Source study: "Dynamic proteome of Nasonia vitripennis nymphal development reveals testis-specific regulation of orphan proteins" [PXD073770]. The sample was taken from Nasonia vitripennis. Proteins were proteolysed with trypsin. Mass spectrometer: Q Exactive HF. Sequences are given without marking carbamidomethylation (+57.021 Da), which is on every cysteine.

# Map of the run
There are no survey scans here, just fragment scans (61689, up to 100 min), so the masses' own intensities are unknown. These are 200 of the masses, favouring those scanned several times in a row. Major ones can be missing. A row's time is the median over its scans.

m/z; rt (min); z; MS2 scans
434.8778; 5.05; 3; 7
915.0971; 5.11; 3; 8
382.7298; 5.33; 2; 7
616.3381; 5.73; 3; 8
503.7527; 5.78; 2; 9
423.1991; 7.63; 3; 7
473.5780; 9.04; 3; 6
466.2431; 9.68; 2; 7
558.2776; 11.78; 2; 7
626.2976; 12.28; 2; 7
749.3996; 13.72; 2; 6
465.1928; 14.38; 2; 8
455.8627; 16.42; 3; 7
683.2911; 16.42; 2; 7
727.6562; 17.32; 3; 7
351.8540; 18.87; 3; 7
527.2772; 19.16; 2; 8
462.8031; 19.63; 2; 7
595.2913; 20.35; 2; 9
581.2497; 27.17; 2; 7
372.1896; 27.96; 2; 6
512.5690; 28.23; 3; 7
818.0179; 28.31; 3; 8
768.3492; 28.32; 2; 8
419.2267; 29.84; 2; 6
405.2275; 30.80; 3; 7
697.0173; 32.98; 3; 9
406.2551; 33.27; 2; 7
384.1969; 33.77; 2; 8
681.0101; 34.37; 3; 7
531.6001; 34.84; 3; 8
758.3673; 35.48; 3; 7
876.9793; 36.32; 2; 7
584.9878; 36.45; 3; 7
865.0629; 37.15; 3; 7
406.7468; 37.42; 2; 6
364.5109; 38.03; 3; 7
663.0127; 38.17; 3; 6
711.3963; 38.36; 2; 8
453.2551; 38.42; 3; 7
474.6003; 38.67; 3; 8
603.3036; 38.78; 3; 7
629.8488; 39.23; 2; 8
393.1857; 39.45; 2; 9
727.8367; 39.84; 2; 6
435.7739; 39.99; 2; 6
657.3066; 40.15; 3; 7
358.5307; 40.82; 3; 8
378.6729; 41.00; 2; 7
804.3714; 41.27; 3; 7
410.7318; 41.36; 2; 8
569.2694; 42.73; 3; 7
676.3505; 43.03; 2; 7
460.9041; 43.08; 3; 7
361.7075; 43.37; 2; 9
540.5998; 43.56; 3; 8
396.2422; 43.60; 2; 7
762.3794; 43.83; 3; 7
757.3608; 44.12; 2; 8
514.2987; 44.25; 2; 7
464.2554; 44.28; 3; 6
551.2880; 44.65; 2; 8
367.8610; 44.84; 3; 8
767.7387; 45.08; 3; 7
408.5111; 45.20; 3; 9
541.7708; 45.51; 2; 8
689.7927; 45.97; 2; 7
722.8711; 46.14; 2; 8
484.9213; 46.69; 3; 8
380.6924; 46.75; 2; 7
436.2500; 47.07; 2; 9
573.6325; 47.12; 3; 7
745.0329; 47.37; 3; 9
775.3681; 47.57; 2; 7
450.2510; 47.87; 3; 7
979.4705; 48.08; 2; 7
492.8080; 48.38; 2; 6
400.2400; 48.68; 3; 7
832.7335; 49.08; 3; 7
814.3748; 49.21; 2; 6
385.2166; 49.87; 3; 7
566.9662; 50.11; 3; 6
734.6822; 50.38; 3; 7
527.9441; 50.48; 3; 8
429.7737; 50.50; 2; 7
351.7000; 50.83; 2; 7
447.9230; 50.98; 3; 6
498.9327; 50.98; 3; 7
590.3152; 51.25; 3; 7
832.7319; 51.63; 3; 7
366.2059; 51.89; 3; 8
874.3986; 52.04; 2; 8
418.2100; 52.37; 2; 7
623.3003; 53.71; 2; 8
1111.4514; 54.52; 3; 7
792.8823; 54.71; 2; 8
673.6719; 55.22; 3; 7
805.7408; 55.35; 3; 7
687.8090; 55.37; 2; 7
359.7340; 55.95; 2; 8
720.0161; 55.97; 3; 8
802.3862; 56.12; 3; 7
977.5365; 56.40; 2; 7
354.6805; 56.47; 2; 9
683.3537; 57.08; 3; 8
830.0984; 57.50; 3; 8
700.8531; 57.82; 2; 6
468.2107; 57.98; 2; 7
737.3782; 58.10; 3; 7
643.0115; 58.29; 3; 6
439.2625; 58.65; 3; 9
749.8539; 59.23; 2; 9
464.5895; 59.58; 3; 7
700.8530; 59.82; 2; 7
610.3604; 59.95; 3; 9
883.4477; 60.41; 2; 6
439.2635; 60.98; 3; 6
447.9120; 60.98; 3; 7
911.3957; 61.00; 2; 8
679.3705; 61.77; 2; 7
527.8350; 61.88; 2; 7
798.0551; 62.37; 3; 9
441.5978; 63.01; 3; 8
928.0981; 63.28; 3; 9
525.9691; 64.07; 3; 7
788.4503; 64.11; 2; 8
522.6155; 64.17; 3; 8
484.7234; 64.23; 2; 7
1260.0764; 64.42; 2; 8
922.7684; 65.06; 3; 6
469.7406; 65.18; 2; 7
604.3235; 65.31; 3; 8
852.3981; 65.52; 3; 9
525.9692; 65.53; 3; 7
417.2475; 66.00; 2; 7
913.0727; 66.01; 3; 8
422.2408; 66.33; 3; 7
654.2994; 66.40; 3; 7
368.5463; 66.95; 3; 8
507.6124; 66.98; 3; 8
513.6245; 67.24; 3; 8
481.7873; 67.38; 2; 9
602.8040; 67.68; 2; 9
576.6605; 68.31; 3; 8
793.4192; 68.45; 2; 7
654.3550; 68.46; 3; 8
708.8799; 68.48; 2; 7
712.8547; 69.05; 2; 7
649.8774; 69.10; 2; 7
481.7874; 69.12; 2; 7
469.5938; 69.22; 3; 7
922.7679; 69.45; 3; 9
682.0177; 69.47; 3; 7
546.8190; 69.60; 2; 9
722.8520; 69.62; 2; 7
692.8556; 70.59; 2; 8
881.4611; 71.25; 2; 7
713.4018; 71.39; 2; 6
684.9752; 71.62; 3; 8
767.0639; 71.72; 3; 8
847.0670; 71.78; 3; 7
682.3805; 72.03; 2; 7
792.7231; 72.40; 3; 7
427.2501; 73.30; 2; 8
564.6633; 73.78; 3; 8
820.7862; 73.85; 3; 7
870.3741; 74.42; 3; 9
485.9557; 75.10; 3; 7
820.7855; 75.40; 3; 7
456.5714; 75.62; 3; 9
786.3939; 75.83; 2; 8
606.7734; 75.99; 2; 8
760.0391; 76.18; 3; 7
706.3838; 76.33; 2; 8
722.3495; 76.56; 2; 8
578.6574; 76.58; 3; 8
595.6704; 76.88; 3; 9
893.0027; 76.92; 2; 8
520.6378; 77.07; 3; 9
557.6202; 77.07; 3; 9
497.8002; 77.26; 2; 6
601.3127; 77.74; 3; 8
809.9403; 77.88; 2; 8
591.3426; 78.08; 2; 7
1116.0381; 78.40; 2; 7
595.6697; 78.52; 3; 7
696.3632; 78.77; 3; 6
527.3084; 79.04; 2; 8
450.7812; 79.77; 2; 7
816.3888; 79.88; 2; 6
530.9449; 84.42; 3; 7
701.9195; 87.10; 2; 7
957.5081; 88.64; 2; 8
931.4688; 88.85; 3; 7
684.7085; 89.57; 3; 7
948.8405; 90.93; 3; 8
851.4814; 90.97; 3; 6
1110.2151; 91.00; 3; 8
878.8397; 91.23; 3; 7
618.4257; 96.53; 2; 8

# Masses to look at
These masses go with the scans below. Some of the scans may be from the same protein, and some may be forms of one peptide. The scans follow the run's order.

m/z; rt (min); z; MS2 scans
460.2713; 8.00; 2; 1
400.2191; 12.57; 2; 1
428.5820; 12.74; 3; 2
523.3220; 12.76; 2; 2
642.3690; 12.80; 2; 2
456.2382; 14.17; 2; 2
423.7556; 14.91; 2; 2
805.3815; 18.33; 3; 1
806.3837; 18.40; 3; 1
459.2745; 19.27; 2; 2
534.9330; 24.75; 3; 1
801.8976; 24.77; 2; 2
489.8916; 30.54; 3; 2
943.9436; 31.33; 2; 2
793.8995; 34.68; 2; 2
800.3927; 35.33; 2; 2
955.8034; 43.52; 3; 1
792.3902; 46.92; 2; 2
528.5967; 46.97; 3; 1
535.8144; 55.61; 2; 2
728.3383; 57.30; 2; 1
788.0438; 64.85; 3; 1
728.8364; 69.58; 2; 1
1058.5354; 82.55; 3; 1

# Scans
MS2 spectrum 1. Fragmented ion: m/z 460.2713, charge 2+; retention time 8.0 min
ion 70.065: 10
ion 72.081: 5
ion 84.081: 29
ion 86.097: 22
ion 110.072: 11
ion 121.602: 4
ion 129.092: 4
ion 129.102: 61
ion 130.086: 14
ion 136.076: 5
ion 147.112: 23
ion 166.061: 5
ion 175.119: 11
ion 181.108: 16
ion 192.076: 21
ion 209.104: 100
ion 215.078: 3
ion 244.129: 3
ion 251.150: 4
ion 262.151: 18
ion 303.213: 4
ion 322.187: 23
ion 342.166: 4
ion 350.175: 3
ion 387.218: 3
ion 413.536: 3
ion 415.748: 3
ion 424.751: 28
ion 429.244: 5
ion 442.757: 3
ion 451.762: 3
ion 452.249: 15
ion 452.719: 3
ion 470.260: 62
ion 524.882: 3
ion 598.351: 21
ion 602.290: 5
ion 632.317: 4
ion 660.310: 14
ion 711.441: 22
Assignments:
* 147.112 = y(1)
* 470.260 = y(4)
* 598.351 = y(5)
* 711.441 = y(6)
* 424.751 = y(7)(2+)
* 209.104 = b(2)
* 322.187 = b(3)
* 387.218 = b(7)(2+)
* 129.102 = y(1)-H2O
* 130.086 = y(1)-NH3
* 452.249 = y(4)-H2O
* 415.748 = y(7)-H2O(2+)
* 181.108 = a(2)
* 251.150 = internal-HI
* 70.065 = immonium P
* 84.081 = immonium K-NH3
* 86.097 = immonium L/I
* 110.072 = immonium H
ID: AHIKPPEK
Conf.: 99%
Other possibilities: none found
From: phytanoyl-CoA dioxygenase (100679455, A0A7M7G861)

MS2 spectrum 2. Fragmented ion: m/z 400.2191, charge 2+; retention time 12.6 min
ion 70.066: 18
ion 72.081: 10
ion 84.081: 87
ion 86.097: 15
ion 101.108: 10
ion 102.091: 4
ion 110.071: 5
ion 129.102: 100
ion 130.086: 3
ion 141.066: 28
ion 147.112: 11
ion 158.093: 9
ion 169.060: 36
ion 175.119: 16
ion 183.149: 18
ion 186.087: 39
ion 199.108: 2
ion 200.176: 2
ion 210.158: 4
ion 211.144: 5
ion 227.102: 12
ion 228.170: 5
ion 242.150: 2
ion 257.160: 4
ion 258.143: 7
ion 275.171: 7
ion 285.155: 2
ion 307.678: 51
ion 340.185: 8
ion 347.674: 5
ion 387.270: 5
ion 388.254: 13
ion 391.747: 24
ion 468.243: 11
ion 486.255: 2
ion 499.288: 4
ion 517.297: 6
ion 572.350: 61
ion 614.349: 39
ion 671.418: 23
Assignments:
* 147.112 = y(1)
* 275.171 = y(2)
* 388.254 = y(3)
* 517.297 = y(4)
* 614.349 = y(5)
* 307.678 = y(5)(2+)
* 186.087 = b(2)
* 129.102 = y(1)-H2O
* 130.086 = y(1)-NH3
* 257.160 = y(2)-H2O
* 258.143 = y(2)-NH3
* 499.288 = y(4)-H2O
* 169.060 = b(2)-NH3
* 158.093 = a(2)
* 340.185 = internal-PEL
* 468.243 = internal-PELQ
* 70.066 = immonium P
* 84.081 = immonium K-NH3
* 86.097 = immonium L/I
* 101.108 = immonium K
ID: ANPELQK
Conf.: 99%
Other possibilities: none found
From: Large ribosomal subunit protein uL18 (A0A7M7GB40)

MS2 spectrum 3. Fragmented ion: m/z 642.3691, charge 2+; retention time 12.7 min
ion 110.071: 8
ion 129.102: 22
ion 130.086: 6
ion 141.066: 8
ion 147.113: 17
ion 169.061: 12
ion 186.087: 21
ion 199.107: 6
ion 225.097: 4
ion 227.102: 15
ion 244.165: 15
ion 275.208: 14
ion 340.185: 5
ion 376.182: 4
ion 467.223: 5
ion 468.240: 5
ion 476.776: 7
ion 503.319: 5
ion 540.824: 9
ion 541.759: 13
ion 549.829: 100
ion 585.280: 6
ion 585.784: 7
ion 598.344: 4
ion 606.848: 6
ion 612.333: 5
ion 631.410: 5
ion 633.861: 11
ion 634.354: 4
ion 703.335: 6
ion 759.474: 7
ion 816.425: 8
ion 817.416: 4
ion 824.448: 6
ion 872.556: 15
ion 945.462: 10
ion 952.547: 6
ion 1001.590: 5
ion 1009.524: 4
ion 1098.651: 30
Compared with scan 2, the neutral mass is about 484.30 Da heavier. The peaks in common include scan 2's b(2) and y(1). Shifted by that mass, divided by the ion's charge: that scan's y(2) to 759.474 (y(6) here), y(3) to 872.556 (y(7) here), y(4) to 1001.590 (y(8) here), y(5) to 1098.651 (y(9) here), y(5)(2+) to 549.829 (y(9)(2+) here).
Assignments:
* 147.113 = y(1)
* 275.208 = y(2)
* 503.319 = y(4)
* 631.410 = y(5)
* 759.474 = y(6)
* 872.556 = y(7)
* 1001.590 = y(8)
* 1098.651 = y(9)
* 549.829 = y(9)(2+)
* 606.848 = y(10)(2+)
* 186.087 = b(2)
* 1009.524 = b(9)
* 129.102 = y(1)-H2O
* 130.086 = y(1)-NH3
* 540.824 = y(9)-H2O(2+)
* 169.061 = b(2)-NH3
* 633.861 = precursor-NH3(2+)
* 199.107 = internal-PE-CO
* 227.102 = internal-PE
* 340.185 = internal-PEL
ID: ANPELQKVEKK
Conf.: 99%
Other possibilities: none found
From: Large ribosomal subunit protein uL18 (A0A7M7GB40)
Apparently also in the isolation window: ISHELQAQNDK (2+), giving y(3) 376.182, b(4) 467.223, y(6) 703.335, y(7) 816.425, y(8) 945.462

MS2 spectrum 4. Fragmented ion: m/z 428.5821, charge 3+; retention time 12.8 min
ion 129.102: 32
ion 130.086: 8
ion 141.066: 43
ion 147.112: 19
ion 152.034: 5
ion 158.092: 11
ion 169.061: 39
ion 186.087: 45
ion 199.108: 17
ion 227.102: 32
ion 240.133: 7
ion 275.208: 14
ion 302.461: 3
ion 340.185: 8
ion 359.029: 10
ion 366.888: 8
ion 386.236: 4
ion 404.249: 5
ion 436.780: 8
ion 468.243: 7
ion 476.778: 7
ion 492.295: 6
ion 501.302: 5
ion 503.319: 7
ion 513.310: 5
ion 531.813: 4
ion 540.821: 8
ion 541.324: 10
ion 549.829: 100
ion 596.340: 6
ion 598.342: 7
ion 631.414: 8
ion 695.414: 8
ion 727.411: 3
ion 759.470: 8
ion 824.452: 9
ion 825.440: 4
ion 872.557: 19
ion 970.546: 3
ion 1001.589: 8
Same neutral mass as scan 3, at another charge and at about the same time. Shared peaks include scan 3's y(1), y(2), y(4), y(5), y(6), y(7), y(8) and y(9)(2+).
Assignments:
* 147.112 = y(1)
* 275.208 = y(2)
* 404.249 = y(3)
* 503.319 = y(4)
* 631.414 = y(5)
* 759.470 = y(6)
* 872.557 = y(7)
* 436.780 = y(7)(2+)
* 1001.589 = y(8)
* 501.302 = y(8)(2+)
* 549.829 = y(9)(2+)
* 366.888 = y(9)(3+)
* 186.087 = b(2)
* 129.102 = y(1)-H2O
* 130.086 = y(1)-NH3
* 386.236 = y(3)-H2O
* 492.295 = y(8)-H2O(2+)
* 540.821 = y(9)-H2O(2+)
* 598.342 = y(10)-NH3(2+)
* 169.061 = b(2)-NH3
* 158.092 = a(2)
* 199.108 = internal-PE-CO
* 227.102 = internal-PE
* 340.185 = internal-PEL
* 468.243 = internal-PELQ
* 596.340 = internal-PELQK
* 541.324 = y(9)-H2O(2+)+i
ID: ANPELQKVEKK
Conf.: 99%
Other possibilities: none found
From: Large ribosomal subunit protein uL18 (A0A7M7GB40)

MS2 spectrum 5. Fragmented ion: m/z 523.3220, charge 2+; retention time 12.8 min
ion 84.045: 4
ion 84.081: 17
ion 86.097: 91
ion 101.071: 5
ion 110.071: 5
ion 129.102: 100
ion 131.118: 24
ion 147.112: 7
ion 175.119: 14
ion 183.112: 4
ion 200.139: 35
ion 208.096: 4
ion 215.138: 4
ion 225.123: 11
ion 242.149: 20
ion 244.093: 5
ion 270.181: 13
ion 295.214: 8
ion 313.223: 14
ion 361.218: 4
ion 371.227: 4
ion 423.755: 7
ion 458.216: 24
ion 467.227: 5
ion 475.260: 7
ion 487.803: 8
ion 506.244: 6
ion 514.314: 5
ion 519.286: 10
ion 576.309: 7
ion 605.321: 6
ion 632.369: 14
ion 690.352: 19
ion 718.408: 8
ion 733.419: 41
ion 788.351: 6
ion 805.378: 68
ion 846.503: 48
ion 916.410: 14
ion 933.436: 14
Assignments:
* 147.112 = y(1)
* 519.286 = y(4)
* 632.369 = y(5)
* 733.419 = y(6)
* 846.503 = y(7)
* 423.755 = y(7)(2+)
* 487.803 = y(8)(2+)
* 200.139 = b(2)
* 313.223 = b(3)
* 129.102 = y(1)-H2O
* 183.112 = b(2)-NH3
* 295.214 = b(3)-H2O
* 514.314 = precursor-H2O(2+)
* 215.138 = internal-LT
* 84.045 = immonium E-H2O
* 84.081 = immonium K-NH3
* 86.097 = immonium L/I
ID: AKLTLSERK
Conf.: 99%
Other possibilities: none found
From: Large ribosomal subunit protein uL18 (A0A7M7GB40)
Apparently also in the isolation window: IQDNTNSVR (2+), giving y(1) 175.119, b(2) 242.149, y(3) 361.218, y(4) 475.260, y(5) 576.309, y(6) 690.352, y(7) 805.378, y(8) 933.436

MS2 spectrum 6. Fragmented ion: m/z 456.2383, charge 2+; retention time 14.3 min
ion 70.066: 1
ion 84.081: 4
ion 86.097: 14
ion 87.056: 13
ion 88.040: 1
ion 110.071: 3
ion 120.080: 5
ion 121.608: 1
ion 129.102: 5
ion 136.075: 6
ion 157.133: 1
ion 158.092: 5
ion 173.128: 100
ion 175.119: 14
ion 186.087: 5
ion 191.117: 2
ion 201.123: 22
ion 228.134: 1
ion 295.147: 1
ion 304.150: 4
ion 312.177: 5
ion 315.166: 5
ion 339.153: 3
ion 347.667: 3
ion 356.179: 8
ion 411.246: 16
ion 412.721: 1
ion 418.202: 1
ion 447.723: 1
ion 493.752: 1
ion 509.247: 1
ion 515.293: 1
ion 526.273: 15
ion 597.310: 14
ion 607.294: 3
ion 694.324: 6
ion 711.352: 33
Assignments:
* 175.119 = y(1)
* 312.177 = y(2)
* 411.246 = y(3)
* 526.273 = y(4)
* 597.310 = y(5)
* 711.352 = y(6)
* 356.179 = y(6)(2+)
* 412.721 = y(7)(2+)
* 201.123 = b(2)
* 315.166 = b(3)
* 158.092 = y(1)-NH3
* 295.147 = y(2)-NH3
* 509.247 = y(4)-NH3
* 694.324 = y(6)-NH3
* 347.667 = y(6)-NH3(2+)
* 173.128 = a(2)
* 447.723 = precursor-NH3(2+)
* 186.087 = internal-NA
* 228.134 = internal-LN
* 86.097 = immonium L/I
* 87.056 = immonium N
* 88.040 = immonium D
* 110.071 = immonium H
ID: SLNADVHR
Conf.: 99%
Other possibilities: none found
From: Large ribosomal subunit protein uL18 (A0A7M7GB40)

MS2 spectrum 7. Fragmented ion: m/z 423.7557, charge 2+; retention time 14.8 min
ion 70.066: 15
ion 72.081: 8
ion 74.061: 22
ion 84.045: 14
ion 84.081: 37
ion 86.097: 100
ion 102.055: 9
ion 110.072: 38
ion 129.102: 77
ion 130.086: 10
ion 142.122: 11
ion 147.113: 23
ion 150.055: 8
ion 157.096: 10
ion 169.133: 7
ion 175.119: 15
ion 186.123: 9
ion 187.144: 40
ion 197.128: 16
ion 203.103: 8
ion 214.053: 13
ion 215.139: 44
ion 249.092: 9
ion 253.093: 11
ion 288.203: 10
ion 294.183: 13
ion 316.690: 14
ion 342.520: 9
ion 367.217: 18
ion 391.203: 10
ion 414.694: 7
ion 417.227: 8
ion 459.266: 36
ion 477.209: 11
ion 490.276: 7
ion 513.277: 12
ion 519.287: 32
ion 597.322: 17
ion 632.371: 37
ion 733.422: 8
Against scan 5, this peptide measures about 199.13 Da lighter. The peaks in common include that scan's y(1), y(4), y(5) and y(6).
Assignments:
* 147.113 = y(1)
* 519.287 = y(4)
* 632.371 = y(5)
* 316.690 = y(5)(2+)
* 733.422 = y(6)
* 367.217 = y(6)(2+)
* 215.139 = b(2)
* 129.102 = y(1)-H2O
* 130.086 = y(1)-NH3
* 197.128 = b(2)-H2O
* 187.144 = a(2)
* 74.061 = immonium T
* 84.045 = immonium E-H2O
* 84.081 = immonium K-NH3
* 86.097 = immonium L/I
* 102.055 = immonium E
ID: LTLSERK
Conf.: 98%
Other possibilities: none found
From: Large ribosomal subunit protein uL18 (A0A7M7GB40)

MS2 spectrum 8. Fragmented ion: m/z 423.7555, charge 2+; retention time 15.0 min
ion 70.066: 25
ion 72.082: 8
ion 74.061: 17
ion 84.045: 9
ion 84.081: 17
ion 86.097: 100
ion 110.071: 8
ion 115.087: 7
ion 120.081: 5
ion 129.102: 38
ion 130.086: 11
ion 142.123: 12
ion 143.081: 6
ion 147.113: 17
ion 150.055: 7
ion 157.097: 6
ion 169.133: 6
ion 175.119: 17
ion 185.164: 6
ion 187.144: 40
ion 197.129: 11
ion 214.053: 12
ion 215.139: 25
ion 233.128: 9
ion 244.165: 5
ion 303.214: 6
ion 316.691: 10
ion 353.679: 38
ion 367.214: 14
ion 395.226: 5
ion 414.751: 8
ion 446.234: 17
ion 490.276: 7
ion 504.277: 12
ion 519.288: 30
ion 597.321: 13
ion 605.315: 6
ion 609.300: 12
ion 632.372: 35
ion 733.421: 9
The same precursor as scan 7 and at about the same time. The peaks in common include scan 7's b(2), y(1), y(4), y(5), y(5)(2+), y(6) and y(6)(2+).
Assignments:
* 147.113 = y(1)
* 303.214 = y(2)
* 519.288 = y(4)
* 632.372 = y(5)
* 316.691 = y(5)(2+)
* 733.421 = y(6)
* 367.214 = y(6)(2+)
* 215.139 = b(2)
* 129.102 = y(1)-H2O
* 130.086 = y(1)-NH3
* 197.129 = b(2)-H2O
* 187.144 = a(2)
* 414.751 = precursor-H2O(2+)
* 74.061 = immonium T
* 84.045 = immonium E-H2O
* 84.081 = immonium K-NH3
* 86.097 = immonium L/I
ID: LTLSERK
Conf.: 99%
Other possibilities: none found
From: Large ribosomal subunit protein uL18 (A0A7M7GB40)

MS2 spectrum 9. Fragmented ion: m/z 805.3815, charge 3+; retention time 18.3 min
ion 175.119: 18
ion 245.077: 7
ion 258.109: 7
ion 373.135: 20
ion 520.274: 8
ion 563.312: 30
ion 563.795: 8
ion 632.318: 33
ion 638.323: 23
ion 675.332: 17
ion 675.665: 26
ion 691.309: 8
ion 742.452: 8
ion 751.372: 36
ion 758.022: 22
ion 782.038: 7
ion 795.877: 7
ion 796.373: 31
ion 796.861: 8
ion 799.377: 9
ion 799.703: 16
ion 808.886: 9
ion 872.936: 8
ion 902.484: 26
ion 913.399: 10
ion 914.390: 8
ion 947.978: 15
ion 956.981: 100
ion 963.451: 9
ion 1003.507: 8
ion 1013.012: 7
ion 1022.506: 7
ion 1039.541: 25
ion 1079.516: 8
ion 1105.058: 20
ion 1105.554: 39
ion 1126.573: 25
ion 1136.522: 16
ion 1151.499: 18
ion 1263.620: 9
Assignments:
* 175.119 = y(1)
* 742.452 = y(6)
* 902.484 = y(7)
* 1039.541 = y(8)
* 520.274 = y(8)(2+)
* 1126.573 = y(9)
* 563.795 = y(9)(2+)
* 1263.620 = y(10)
* 632.318 = y(10)(2+)
* 751.372 = y(12)(2+)
* 808.886 = y(13)(2+)
* 872.936 = y(14)(2+)
* 956.981 = y(16)(2+)
* 1136.522 = y(19)(2+)
* 758.022 = y(19)(3+)
* 258.109 = b(3)
* 373.135 = b(4)
* 913.399 = b(9)
* 1151.499 = b(11)
* 1022.506 = y(8)-NH3
* 947.978 = y(16)-H2O(2+)
* 799.377 = precursor-H2O(3+)
* 799.703 = precursor-NH3(3+)
* 245.077 = internal-DE
ID: AADDEPAKDTHHSHCQNLVLR
Conf.: 99%
Other possibilities: none found
From: phytanoyl-CoA dioxygenase (100679455, A0A7M7G861)

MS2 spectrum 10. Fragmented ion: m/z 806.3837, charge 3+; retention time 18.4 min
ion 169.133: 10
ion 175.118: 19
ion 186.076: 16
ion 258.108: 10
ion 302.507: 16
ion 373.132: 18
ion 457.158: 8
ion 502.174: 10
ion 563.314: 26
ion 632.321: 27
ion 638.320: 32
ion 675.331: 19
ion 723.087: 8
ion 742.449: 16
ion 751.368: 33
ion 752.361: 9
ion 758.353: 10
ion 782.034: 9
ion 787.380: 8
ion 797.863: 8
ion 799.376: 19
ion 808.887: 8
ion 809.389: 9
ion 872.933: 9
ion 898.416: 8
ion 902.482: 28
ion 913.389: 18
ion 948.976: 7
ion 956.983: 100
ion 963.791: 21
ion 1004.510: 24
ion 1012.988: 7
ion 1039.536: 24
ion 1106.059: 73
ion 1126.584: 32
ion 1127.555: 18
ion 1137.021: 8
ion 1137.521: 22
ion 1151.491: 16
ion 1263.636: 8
Assignments:
* 175.118 = y(1)
* 742.449 = y(6)
* 902.482 = y(7)
* 1039.536 = y(8)
* 1126.584 = y(9)
* 1263.636 = y(10)
* 632.321 = y(10)(2+)
* 751.368 = y(12)(2+)
* 808.887 = y(13)(2+)
* 872.933 = y(14)(2+)
* 956.983 = y(16)(2+)
* 258.108 = b(3)
* 373.132 = b(4)
* 502.174 = b(5)
* 913.389 = b(9)
* 1151.491 = b(11)
* 1012.988 = y(17)-NH3(2+)
* 799.376 = precursor-H2O(3+)
* 457.158 = internal-DDEP
* 809.389 = y(13)(2+)+i
ID: AADDEPAKDTHHSHCQNLVLR via the M+3 peak
Conf.: 99%
Other possibilities: none found
From: phytanoyl-CoA dioxygenase (100679455, A0A7M7G861)

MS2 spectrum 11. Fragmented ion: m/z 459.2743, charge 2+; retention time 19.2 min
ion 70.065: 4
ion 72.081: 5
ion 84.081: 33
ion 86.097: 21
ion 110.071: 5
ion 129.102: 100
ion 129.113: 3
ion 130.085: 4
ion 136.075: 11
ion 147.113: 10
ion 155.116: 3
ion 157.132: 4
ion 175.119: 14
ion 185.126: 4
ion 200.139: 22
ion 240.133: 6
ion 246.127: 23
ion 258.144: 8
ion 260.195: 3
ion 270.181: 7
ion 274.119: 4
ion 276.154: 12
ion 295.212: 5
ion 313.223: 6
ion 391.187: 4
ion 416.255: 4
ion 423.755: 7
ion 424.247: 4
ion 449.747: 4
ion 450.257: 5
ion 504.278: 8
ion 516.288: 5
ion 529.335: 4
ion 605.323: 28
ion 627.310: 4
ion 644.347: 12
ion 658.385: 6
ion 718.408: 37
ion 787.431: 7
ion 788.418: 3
Compared with scan 5, the neutral mass is about 128.10 Da lighter. Shared peaks include that scan's b(2) and b(3). Moved by the same mass, divided by the ion's charge: that scan's y(5) to 504.278 (y(4) here), y(6) to 605.323 (y(5) here), y(7) to 718.408 (y(6) here), y(8)(2+) to 423.755 (y(7)(2+) here).
Assignments:
* 175.119 = y(1)
* 504.278 = y(4)
* 605.323 = y(5)
* 718.408 = y(6)
* 423.755 = y(7)(2+)
* 200.139 = b(2)
* 313.223 = b(3)
* 295.212 = b(3)-H2O
* 84.081 = immonium K-NH3
* 86.097 = immonium L/I
* 129.113 = immonium R
ID: AKLTLSER
Conf.: 99%
Other possibilities: none found
From: Large ribosomal subunit protein uL18 (A0A7M7GB40)

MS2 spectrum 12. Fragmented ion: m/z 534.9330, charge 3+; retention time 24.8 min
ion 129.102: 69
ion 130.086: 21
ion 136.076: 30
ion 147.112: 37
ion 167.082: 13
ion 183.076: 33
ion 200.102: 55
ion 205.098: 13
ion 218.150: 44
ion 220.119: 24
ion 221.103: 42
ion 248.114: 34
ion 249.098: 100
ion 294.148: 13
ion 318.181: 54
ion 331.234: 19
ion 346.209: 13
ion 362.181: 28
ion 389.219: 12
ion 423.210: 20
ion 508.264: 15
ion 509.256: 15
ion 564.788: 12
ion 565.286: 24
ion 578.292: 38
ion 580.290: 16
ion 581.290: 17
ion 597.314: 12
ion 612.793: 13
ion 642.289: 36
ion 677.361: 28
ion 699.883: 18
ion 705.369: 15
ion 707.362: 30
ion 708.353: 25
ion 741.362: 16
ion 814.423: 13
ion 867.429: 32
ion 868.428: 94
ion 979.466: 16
Assignments:
* 147.112 = y(1)
* 294.148 = y(2)
* 642.289 = y(5)
* 741.362 = y(6)
* 612.793 = y(10)(2+)
* 597.314 = b(5)
* 129.102 = y(1)-H2O
* 130.086 = y(1)-NH3
* 578.292 = y(5)-CH4SO
* 677.361 = y(6)-CH4SO
* 814.423 = y(7)-CH4SO
* 248.114 = b(2)-H2O
* 249.098 = b(2)-NH3
* 362.181 = b(3)-NH3
* 508.264 = b(4)-H2O
* 509.256 = b(4)-NH3
* 580.290 = b(5)-NH3
* 707.362 = b(6)-H2O
* 708.353 = b(6)-NH3
* 423.210 = b(7)-NH3(2+)
* 564.788 = b(10)-H2O(2+)
* 565.286 = b(10)-NH3(2+)
* 200.102 = internal-AQ
* 136.076 = immonium Y
ID: QHIFAQHVANYM[Oxidation]K
Conf.: 99%
Other possibilities: none found
From: Large ribosomal subunit protein uL18 (A0A7M7GB40)

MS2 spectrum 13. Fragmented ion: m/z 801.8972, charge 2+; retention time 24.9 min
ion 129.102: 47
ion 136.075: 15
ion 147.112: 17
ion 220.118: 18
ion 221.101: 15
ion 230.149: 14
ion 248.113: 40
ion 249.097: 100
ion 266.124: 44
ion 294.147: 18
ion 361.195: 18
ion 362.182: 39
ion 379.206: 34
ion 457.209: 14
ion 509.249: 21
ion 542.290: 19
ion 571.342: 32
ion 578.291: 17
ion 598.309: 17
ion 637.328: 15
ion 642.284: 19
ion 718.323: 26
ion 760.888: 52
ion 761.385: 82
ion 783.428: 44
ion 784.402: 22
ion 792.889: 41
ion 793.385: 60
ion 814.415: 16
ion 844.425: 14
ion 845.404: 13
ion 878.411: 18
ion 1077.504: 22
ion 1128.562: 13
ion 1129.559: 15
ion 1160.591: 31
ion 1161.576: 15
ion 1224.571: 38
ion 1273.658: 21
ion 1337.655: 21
Same neutral mass as scan 12, at another charge and at about the same time. Shared peaks include that scan's y(1), y(2) and y(5).
Assignments:
* 147.112 = y(1)
* 294.147 = y(2)
* 457.209 = y(3)
* 642.284 = y(5)
* 878.411 = y(7)
* 1077.504 = y(9)
* 1224.571 = y(10)
* 1337.655 = y(11)
* 266.124 = b(2)
* 379.206 = b(3)
* 129.102 = y(1)-H2O
* 230.149 = y(2)-CH4SO
* 578.291 = y(5)-CH4SO
* 814.415 = y(7)-CH4SO
* 1273.658 = y(11)-CH4SO
* 248.113 = b(2)-H2O
* 249.097 = b(2)-NH3
* 361.195 = b(3)-H2O
* 362.182 = b(3)-NH3
* 509.249 = b(4)-NH3
* 844.425 = b(7)-H2O
* 845.404 = b(7)-NH3
* 1128.562 = b(10)-H2O
* 1129.559 = b(10)-NH3
* 792.889 = precursor-H2O(2+)
* 793.385 = precursor-NH3(2+)
* 136.075 = immonium Y
ID: QHIFAQHVANYM[Oxidation]K
Conf.: 99%
Other possibilities: none found
From: Large ribosomal subunit protein uL18 (A0A7M7GB40)

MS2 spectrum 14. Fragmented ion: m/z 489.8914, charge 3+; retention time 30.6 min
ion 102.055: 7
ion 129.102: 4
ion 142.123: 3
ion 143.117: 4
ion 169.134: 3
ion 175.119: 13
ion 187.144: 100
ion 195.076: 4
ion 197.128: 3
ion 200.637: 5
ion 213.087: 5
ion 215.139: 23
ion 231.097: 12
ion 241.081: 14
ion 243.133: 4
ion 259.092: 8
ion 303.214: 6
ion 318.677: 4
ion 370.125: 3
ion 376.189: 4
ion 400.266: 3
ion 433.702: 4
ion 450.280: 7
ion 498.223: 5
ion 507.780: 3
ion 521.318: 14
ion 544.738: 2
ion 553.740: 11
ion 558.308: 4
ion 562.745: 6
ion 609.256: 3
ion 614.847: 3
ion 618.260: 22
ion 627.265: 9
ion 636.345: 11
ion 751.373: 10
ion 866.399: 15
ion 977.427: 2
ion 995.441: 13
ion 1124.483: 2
Assignments:
* 175.119 = y(1)
* 303.214 = y(2)
* 450.280 = y(3)
* 521.318 = y(4)
* 636.345 = y(5)
* 318.677 = y(5)(2+)
* 751.373 = y(6)
* 376.189 = y(6)(2+)
* 866.399 = y(7)
* 433.702 = y(7)(2+)
* 995.441 = y(8)
* 498.223 = y(8)(2+)
* 1124.483 = y(9)
* 562.745 = y(9)(2+)
* 627.265 = y(10)(2+)
* 215.139 = b(2)
* 977.427 = y(8)-H2O
* 553.740 = y(9)-H2O(2+)
* 618.260 = y(10)-H2O(2+)
* 197.128 = b(2)-H2O
* 187.144 = a(2)
* 231.097 = internal-EE-CO
* 241.081 = internal-EE-H2O
* 243.133 = internal-LE
* 259.092 = internal-EE
* 102.055 = immonium E
ID: TLEEEDDDAFKR
Conf.: 99%
Other possibilities: none found
From: Large ribosomal subunit protein uL18 (A0A7M7GB40)

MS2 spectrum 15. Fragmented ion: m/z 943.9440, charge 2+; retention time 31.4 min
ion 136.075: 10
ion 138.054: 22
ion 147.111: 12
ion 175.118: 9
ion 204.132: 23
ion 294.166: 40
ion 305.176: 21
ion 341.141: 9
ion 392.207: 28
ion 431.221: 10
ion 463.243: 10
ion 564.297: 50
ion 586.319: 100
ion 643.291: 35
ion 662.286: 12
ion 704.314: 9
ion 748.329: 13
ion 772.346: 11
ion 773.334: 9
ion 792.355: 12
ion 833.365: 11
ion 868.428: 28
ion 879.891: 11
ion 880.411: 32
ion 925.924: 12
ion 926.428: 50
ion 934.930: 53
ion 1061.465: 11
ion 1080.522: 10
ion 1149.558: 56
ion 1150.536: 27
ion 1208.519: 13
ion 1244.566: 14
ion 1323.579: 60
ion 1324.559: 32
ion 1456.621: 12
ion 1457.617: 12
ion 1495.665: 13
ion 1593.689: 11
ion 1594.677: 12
Assignments: no assignments
ID: no reliable match

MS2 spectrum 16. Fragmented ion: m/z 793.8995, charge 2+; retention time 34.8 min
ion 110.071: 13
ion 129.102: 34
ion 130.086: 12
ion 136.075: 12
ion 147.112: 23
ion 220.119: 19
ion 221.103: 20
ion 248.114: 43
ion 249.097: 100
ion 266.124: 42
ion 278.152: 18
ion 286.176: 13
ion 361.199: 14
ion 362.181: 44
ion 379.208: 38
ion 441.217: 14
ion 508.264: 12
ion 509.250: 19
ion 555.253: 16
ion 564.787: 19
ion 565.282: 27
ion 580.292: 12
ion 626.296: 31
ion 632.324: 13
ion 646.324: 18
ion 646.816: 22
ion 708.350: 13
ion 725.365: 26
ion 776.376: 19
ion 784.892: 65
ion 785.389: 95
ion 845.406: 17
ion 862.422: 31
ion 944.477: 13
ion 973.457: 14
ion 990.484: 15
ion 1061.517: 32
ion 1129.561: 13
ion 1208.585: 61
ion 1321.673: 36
Compared with scan 12, the neutral mass is about 15.99 Da lighter. Shared peaks include scan 12's y(1). Moved by the same mass: that scan's y(2) to 278.152, y(5) to 626.296.
Assignments:
* 147.112 = y(1)
* 278.152 = y(2)
* 441.217 = y(3)
* 555.253 = y(4)
* 626.296 = y(5)
* 990.484 = y(8)
* 1061.517 = y(9)
* 1208.585 = y(10)
* 1321.673 = y(11)
* 266.124 = b(2)
* 379.208 = b(3)
* 725.365 = b(6)
* 862.422 = b(7)
* 129.102 = y(1)-H2O
* 130.086 = y(1)-NH3
* 973.457 = y(8)-NH3
* 248.114 = b(2)-H2O
* 249.097 = b(2)-NH3
* 361.199 = b(3)-H2O
* 362.181 = b(3)-NH3
* 508.264 = b(4)-H2O
* 509.250 = b(4)-NH3
* 580.292 = b(5)-NH3
* 708.350 = b(6)-NH3
* 845.406 = b(7)-NH3
* 944.477 = b(8)-NH3
* 1129.561 = b(10)-NH3
* 564.787 = b(10)-H2O(2+)
* 565.282 = b(10)-NH3(2+)
* 646.324 = b(11)-H2O(2+)
* 646.816 = b(11)-NH3(2+)
* 784.892 = precursor-H2O(2+)
* 785.389 = precursor-NH3(2+)
* 110.071 = immonium H
* 136.075 = immonium Y
ID: QHIFAQHVANYMK
Conf.: 99%
Other possibilities: none found
From: Large ribosomal subunit protein uL18 (A0A7M7GB40)

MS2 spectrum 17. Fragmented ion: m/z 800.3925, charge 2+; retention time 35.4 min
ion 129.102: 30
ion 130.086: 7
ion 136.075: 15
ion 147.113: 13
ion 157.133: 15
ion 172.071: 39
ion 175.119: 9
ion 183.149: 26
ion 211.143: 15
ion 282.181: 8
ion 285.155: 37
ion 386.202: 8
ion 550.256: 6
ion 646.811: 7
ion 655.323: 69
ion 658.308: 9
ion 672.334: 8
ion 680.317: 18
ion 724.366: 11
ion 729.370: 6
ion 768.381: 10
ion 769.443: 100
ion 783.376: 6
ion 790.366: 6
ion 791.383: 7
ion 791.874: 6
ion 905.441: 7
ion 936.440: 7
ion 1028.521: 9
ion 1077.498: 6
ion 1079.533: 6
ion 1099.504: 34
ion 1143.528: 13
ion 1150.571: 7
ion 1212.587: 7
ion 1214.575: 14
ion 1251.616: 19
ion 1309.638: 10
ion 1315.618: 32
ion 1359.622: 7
Assignments:
* 147.113 = y(1)
* 672.334 = y(5)
* 1028.521 = y(8)
* 1143.528 = y(9)
* 1214.575 = y(10)
* 1315.618 = y(11)
* 658.308 = y(11)(2+)
* 172.071 = b(2)
* 285.155 = b(3)
* 386.202 = b(4)
* 129.102 = y(1)-H2O
* 130.086 = y(1)-NH3
* 783.376 = y(6)-H2O
* 1079.533 = y(9)-CH4SO
* 1150.571 = y(10)-CH4SO
* 1251.616 = y(11)-CH4SO
* 768.381 = precursor-CH4SO(2+)
* 791.383 = precursor-H2O(2+)
* 791.874 = precursor-NH3(2+)
* 136.075 = immonium Y
ID: NGITADNIESM[Oxidation]YKK
Conf.: 90%
Other possibilities: none found
From: Large ribosomal subunit protein uL18 (A0A7M7GB40)

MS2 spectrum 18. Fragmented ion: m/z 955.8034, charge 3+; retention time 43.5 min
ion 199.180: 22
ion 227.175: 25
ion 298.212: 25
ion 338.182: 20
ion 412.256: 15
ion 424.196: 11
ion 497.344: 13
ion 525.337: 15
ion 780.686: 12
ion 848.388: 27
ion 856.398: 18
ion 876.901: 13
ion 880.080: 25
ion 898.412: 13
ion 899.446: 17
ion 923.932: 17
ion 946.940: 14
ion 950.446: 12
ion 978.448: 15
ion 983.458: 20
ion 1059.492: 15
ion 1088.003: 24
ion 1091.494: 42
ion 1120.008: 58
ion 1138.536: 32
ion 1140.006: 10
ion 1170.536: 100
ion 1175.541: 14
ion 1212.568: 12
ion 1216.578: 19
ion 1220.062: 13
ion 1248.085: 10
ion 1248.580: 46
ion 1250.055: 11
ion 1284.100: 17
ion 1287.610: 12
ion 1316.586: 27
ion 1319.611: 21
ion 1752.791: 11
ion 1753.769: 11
Assignments: no assignments
ID: no peptide assigned

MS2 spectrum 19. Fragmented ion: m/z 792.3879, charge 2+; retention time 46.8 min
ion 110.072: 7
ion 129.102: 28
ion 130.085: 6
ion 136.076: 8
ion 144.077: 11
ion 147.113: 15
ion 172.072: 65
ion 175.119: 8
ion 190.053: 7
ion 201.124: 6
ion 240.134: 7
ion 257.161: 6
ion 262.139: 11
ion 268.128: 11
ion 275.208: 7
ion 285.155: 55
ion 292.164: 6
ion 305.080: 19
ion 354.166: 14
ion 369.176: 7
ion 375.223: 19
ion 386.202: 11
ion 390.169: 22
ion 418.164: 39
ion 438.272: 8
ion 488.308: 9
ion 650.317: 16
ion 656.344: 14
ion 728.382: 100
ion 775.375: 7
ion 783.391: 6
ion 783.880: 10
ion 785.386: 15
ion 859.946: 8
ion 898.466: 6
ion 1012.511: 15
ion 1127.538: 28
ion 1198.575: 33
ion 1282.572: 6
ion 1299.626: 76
Compared with scan 17, the neutral mass is about 16.01 Da lighter. The peaks in common include that scan's b(2), b(3), b(4) and y(1). Moved by the same mass, divided by the ion's charge: that scan's y(8) to 1012.511, y(9) to 1127.538, y(10) to 1198.575, y(11) to 1299.626, y(11)(2+) to 650.317.
Assignments:
* 147.113 = y(1)
* 275.208 = y(2)
* 438.272 = y(3)
* 656.344 = y(5)
* 785.386 = y(6)
* 898.466 = y(7)
* 1012.511 = y(8)
* 1127.538 = y(9)
* 1198.575 = y(10)
* 1299.626 = y(11)
* 650.317 = y(11)(2+)
* 172.072 = b(2)
* 285.155 = b(3)
* 386.202 = b(4)
* 129.102 = y(1)-H2O
* 130.085 = y(1)-NH3
* 268.128 = b(3)-NH3
* 369.176 = b(4)-NH3
* 144.077 = a(2)
* 257.161 = a(3)
* 783.391 = precursor-H2O(2+)
* 783.880 = precursor-NH3(2+)
* 292.164 = internal-YK
* 136.076 = immonium Y
ID: NGITADNIESMYKK
Conf.: 99%
Other possibilities: none found
From: Large ribosomal subunit protein uL18 (A0A7M7GB40)

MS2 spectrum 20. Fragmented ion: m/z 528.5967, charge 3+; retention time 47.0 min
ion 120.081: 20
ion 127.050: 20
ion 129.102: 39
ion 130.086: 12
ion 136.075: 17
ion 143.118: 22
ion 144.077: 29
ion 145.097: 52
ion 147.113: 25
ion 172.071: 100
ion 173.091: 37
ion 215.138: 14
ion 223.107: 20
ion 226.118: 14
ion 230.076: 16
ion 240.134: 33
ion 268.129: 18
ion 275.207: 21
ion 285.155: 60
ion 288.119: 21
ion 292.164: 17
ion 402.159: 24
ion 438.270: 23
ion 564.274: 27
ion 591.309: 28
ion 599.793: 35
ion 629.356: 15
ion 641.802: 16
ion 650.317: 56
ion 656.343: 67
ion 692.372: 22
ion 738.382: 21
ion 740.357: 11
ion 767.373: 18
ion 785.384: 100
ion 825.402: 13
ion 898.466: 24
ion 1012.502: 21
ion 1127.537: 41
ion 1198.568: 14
The same neutral mass as scan 19, at another charge and at about the same time. Shared peaks include scan 19's y(2), y(3), y(5), y(6), y(7), y(9), y(10) and y(11)(2+).
Assignments:
* 147.113 = y(1)
* 275.207 = y(2)
* 438.270 = y(3)
* 656.343 = y(5)
* 785.384 = y(6)
* 898.466 = y(7)
* 1127.537 = y(9)
* 564.274 = y(9)(2+)
* 1198.568 = y(10)
* 599.793 = y(10)(2+)
* 650.317 = y(11)(2+)
* 172.071 = b(2)
* 285.155 = b(3)
* 129.102 = y(1)-H2O
* 130.086 = y(1)-NH3
* 767.373 = y(6)-H2O
* 641.802 = y(11)-NH3(2+)
* 268.129 = b(3)-NH3
* 144.077 = a(2)
* 145.097 = internal-TA-CO
* 173.091 = internal-TA
* 215.138 = internal-IT
* 230.076 = internal-DN
* 288.119 = internal-TAD
* 292.164 = internal-YK
* 402.159 = internal-TADN
* 136.075 = immonium Y
ID: NGITADNIESMYKK
Conf.: 99%
Other possibilities: none found
From: Large ribosomal subunit protein uL18 (A0A7M7GB40)

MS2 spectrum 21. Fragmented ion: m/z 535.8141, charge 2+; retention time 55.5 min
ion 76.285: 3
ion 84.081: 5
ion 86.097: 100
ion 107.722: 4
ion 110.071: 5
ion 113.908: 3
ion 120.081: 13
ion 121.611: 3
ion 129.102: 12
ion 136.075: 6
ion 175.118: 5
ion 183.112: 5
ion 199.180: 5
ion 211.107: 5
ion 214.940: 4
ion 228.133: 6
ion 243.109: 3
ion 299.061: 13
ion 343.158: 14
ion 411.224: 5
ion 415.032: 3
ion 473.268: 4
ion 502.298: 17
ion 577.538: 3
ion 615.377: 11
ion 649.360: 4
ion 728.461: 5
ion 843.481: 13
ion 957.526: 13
Assignments: no assignments
ID: no confident match

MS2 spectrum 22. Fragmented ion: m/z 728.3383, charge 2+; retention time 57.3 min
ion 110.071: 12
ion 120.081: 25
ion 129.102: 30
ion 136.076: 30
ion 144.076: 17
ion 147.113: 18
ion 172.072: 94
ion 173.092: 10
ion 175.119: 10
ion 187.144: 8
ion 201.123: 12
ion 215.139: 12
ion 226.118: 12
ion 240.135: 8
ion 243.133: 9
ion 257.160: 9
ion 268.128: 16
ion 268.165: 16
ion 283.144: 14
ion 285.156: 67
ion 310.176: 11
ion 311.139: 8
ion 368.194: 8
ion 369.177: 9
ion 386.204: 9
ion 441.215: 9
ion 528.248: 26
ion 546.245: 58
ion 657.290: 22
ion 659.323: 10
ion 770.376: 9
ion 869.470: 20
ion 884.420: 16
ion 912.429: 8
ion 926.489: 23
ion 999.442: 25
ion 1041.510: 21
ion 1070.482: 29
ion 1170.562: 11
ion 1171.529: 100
Against scan 19, the neutral mass is about 128.10 Da lighter. The peaks in common include scan 19's b(2), b(3), b(4) and y(1). Shifted by that mass: that scan's y(3) to 310.176 (y(2) here), y(5) to 528.248 (y(4) here), y(6) to 657.290 (y(5) here), y(7) to 770.376 (y(6) here), y(8) to 884.420 (y(7) here).
Assignments:
* 147.113 = y(1)
* 310.176 = y(2)
* 441.215 = y(3)
* 528.248 = y(4)
* 657.290 = y(5)
* 770.376 = y(6)
* 884.420 = y(7)
* 999.442 = y(8)
* 1070.482 = y(9)
* 1171.529 = y(10)
* 172.072 = b(2)
* 285.156 = b(3)
* 386.204 = b(4)
* 129.102 = y(1)-H2O
* 268.128 = b(3)-NH3
* 368.194 = b(4)-H2O
* 369.177 = b(4)-NH3
* 144.076 = a(2)
* 257.160 = a(3)
* 173.092 = internal-TA
* 187.144 = internal-IT-CO
* 215.139 = internal-IT
* 243.133 = internal-IE
* 136.076 = immonium Y
ID: NGITADNIESMYK
Conf.: 90%
Other possibilities: none found
From: Large ribosomal subunit protein uL18 (A0A7M7GB40)

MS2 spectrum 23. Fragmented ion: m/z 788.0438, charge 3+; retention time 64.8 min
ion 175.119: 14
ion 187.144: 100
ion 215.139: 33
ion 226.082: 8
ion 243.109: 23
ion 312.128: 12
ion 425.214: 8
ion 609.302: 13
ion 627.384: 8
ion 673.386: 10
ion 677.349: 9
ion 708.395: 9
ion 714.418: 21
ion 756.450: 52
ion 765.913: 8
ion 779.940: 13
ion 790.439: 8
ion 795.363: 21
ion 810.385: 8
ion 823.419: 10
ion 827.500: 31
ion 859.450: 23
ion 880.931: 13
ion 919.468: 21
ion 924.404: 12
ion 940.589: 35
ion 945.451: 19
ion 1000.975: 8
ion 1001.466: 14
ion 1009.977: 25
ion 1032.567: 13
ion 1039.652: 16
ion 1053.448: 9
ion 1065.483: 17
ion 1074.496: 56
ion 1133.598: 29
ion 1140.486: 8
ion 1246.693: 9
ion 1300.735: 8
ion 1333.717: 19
Relative to scan 14, this peptide measures about 894.46 Da heavier. Shared peaks include scan 14's b(2). Moved by the same mass, divided by the ion's charge: that scan's y(5)(2+) to 765.913 (y(12)(2+) here), y(6)(2+) to 823.419 (y(13)(2+) here), y(7)(2+) to 880.931 (y(14)(2+) here), y(8)(2+) to 945.451 (y(15)(2+) here), y(9)(2+) to 1009.977 (y(16)(2+) here).
Assignments:
* 708.395 = y(11)(2+)
* 765.913 = y(12)(2+)
* 823.419 = y(13)(2+)
* 880.931 = y(14)(2+)
* 945.451 = y(15)(2+)
* 1009.977 = y(16)(2+)
* 1074.496 = y(17)(2+)
* 215.139 = b(2)
* 1000.975 = y(16)-H2O(2+)
* 1001.466 = y(16)-NH3(2+)
* 1065.483 = y(17)-H2O(2+)
* 187.144 = a(2)
ID: TLEEEDDDAFKRQFSQYIK
Conf.: 90%
Other possibilities: none found
From: Large ribosomal subunit protein uL18 (A0A7M7GB40)
Apparently also in the isolation window: KFNM[Oxidation]VIISPILER (2+), giving y(1) 175.119, y(5) 627.384, y(6) 714.418, y(7) 827.500, y(9) 1039.652, y(11) 1300.735

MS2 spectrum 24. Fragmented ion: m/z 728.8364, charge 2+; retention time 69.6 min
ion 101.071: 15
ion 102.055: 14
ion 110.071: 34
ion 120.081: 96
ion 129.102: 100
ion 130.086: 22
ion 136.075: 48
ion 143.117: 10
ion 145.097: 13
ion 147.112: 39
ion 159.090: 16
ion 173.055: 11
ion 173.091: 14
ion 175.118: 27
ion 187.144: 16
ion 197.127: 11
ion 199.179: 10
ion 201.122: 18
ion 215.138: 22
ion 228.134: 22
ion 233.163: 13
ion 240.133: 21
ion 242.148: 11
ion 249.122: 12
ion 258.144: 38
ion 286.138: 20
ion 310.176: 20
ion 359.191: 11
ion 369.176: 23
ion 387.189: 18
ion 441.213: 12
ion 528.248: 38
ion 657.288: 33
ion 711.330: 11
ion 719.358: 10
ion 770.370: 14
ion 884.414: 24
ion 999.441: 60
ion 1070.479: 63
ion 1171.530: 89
Compared with scan 22, this peptide measures about 1.00 Da heavier. Recurring here: that scan's y(3), y(4), y(5), y(6), y(7), y(8), y(9) and y(10). Shifted by that mass: that scan's b(4) to 387.189.
Assignments:
* 147.112 = y(1)
* 310.176 = y(2)
* 441.213 = y(3)
* 528.248 = y(4)
* 657.288 = y(5)
* 770.370 = y(6)
* 884.414 = y(7)
* 999.441 = y(8)
* 1070.479 = y(9)
* 1171.530 = y(10)
* 173.055 = b(2)
* 286.138 = b(3)
* 387.189 = b(4)
* 129.102 = y(1)-H2O
* 130.086 = y(1)-NH3
* 369.176 = b(4)-H2O
* 258.144 = a(3)
* 359.191 = a(4)
* 145.097 = internal-TA-CO
* 173.091 = internal-TA
* 187.144 = internal-IT-CO
* 197.127 = internal-IT-H2O
* 215.138 = internal-IT
* 228.134 = internal-NI
* 102.055 = immonium E
* 136.075 = immonium Y
ID: N[Deamidated]GITADNIESMYK
Conf.: 98%
Other possibilities: none found
From: Large ribosomal subunit protein uL18 (A0A7M7GB40)

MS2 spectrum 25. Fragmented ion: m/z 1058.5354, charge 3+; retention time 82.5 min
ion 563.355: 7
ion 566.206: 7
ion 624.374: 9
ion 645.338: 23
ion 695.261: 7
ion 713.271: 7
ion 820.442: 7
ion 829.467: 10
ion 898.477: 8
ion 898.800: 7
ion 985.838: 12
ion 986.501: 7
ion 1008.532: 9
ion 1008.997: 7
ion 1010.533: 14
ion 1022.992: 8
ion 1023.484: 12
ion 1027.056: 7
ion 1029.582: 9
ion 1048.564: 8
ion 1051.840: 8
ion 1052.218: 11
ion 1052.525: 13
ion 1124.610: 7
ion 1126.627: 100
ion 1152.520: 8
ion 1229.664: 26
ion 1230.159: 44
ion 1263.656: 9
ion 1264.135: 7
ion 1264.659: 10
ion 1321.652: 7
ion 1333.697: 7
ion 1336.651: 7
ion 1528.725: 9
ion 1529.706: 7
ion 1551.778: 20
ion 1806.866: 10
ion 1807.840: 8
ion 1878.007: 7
Assignments: no assignments
ID: no reliable match

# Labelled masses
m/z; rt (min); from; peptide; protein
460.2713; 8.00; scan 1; AHIKPPEK; phytanoyl-CoA dioxygenase (A0A7M7G861)
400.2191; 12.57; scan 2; ANPELQK; Large ribosomal subunit protein uL18 (A0A7M7GB40)
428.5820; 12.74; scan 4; ANPELQKVEKK; Large ribosomal subunit protein uL18 (A0A7M7GB40)
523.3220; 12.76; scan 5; AKLTLSERK; Large ribosomal subunit protein uL18 (A0A7M7GB40)
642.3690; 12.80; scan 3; ANPELQKVEKK; Large ribosomal subunit protein uL18 (A0A7M7GB40)
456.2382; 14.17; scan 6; SLNADVHR; Large ribosomal subunit protein uL18 (A0A7M7GB40)
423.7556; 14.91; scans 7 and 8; LTLSERK; Large ribosomal subunit protein uL18 (A0A7M7GB40)
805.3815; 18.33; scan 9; AADDEPAKDTHHSHCQNLVLR; phytanoyl-CoA dioxygenase (A0A7M7G861)
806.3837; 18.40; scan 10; AADDEPAKDTHHSHCQNLVLR via the M+3 peak; phytanoyl-CoA dioxygenase (A0A7M7G861)
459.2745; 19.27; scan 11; AKLTLSER; Large ribosomal subunit protein uL18 (A0A7M7GB40)
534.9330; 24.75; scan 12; QHIFAQHVANYM[Oxidation]K; Large ribosomal subunit protein uL18 (A0A7M7GB40)
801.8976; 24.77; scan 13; QHIFAQHVANYM[Oxidation]K; Large ribosomal subunit protein uL18 (A0A7M7GB40)
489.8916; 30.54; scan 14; TLEEEDDDAFKR; Large ribosomal subunit protein uL18 (A0A7M7GB40)
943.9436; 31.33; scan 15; unknown; -
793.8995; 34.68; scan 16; QHIFAQHVANYMK; Large ribosomal subunit protein uL18 (A0A7M7GB40)
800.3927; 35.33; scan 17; NGITADNIESM[Oxidation]YKK; Large ribosomal subunit protein uL18 (A0A7M7GB40)
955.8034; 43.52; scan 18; unknown; -
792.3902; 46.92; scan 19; NGITADNIESMYKK; Large ribosomal subunit protein uL18 (A0A7M7GB40)
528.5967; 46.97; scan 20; NGITADNIESMYKK; Large ribosomal subunit protein uL18 (A0A7M7GB40)
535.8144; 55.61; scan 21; unknown; -
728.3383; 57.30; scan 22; NGITADNIESMYK; Large ribosomal subunit protein uL18 (A0A7M7GB40)
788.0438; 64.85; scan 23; TLEEEDDDAFKRQFSQYIK; Large ribosomal subunit protein uL18 (A0A7M7GB40)
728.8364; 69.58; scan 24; N[Deamidated]GITADNIESMYK; Large ribosomal subunit protein uL18 (A0A7M7GB40)
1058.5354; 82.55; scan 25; unknown; -

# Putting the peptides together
- Scans 1, 9 and 10: 2 peptides of phytanoyl-CoA dioxygenase (100679455, A0A7M7G861). These scans cover residues 116-123 and 237-257 of its 278 residues.
- Scans 2, 3, 4, 5, 6, 7, 8, 11, 12, 13, 14, 16, 17, 19, 20, 22, 23 and 24: 11 peptides of Large ribosomal subunit protein uL18 (A0A7M7GB40). These scans cover residues 189-242, 249-259 and 270-278 of its 297 residues.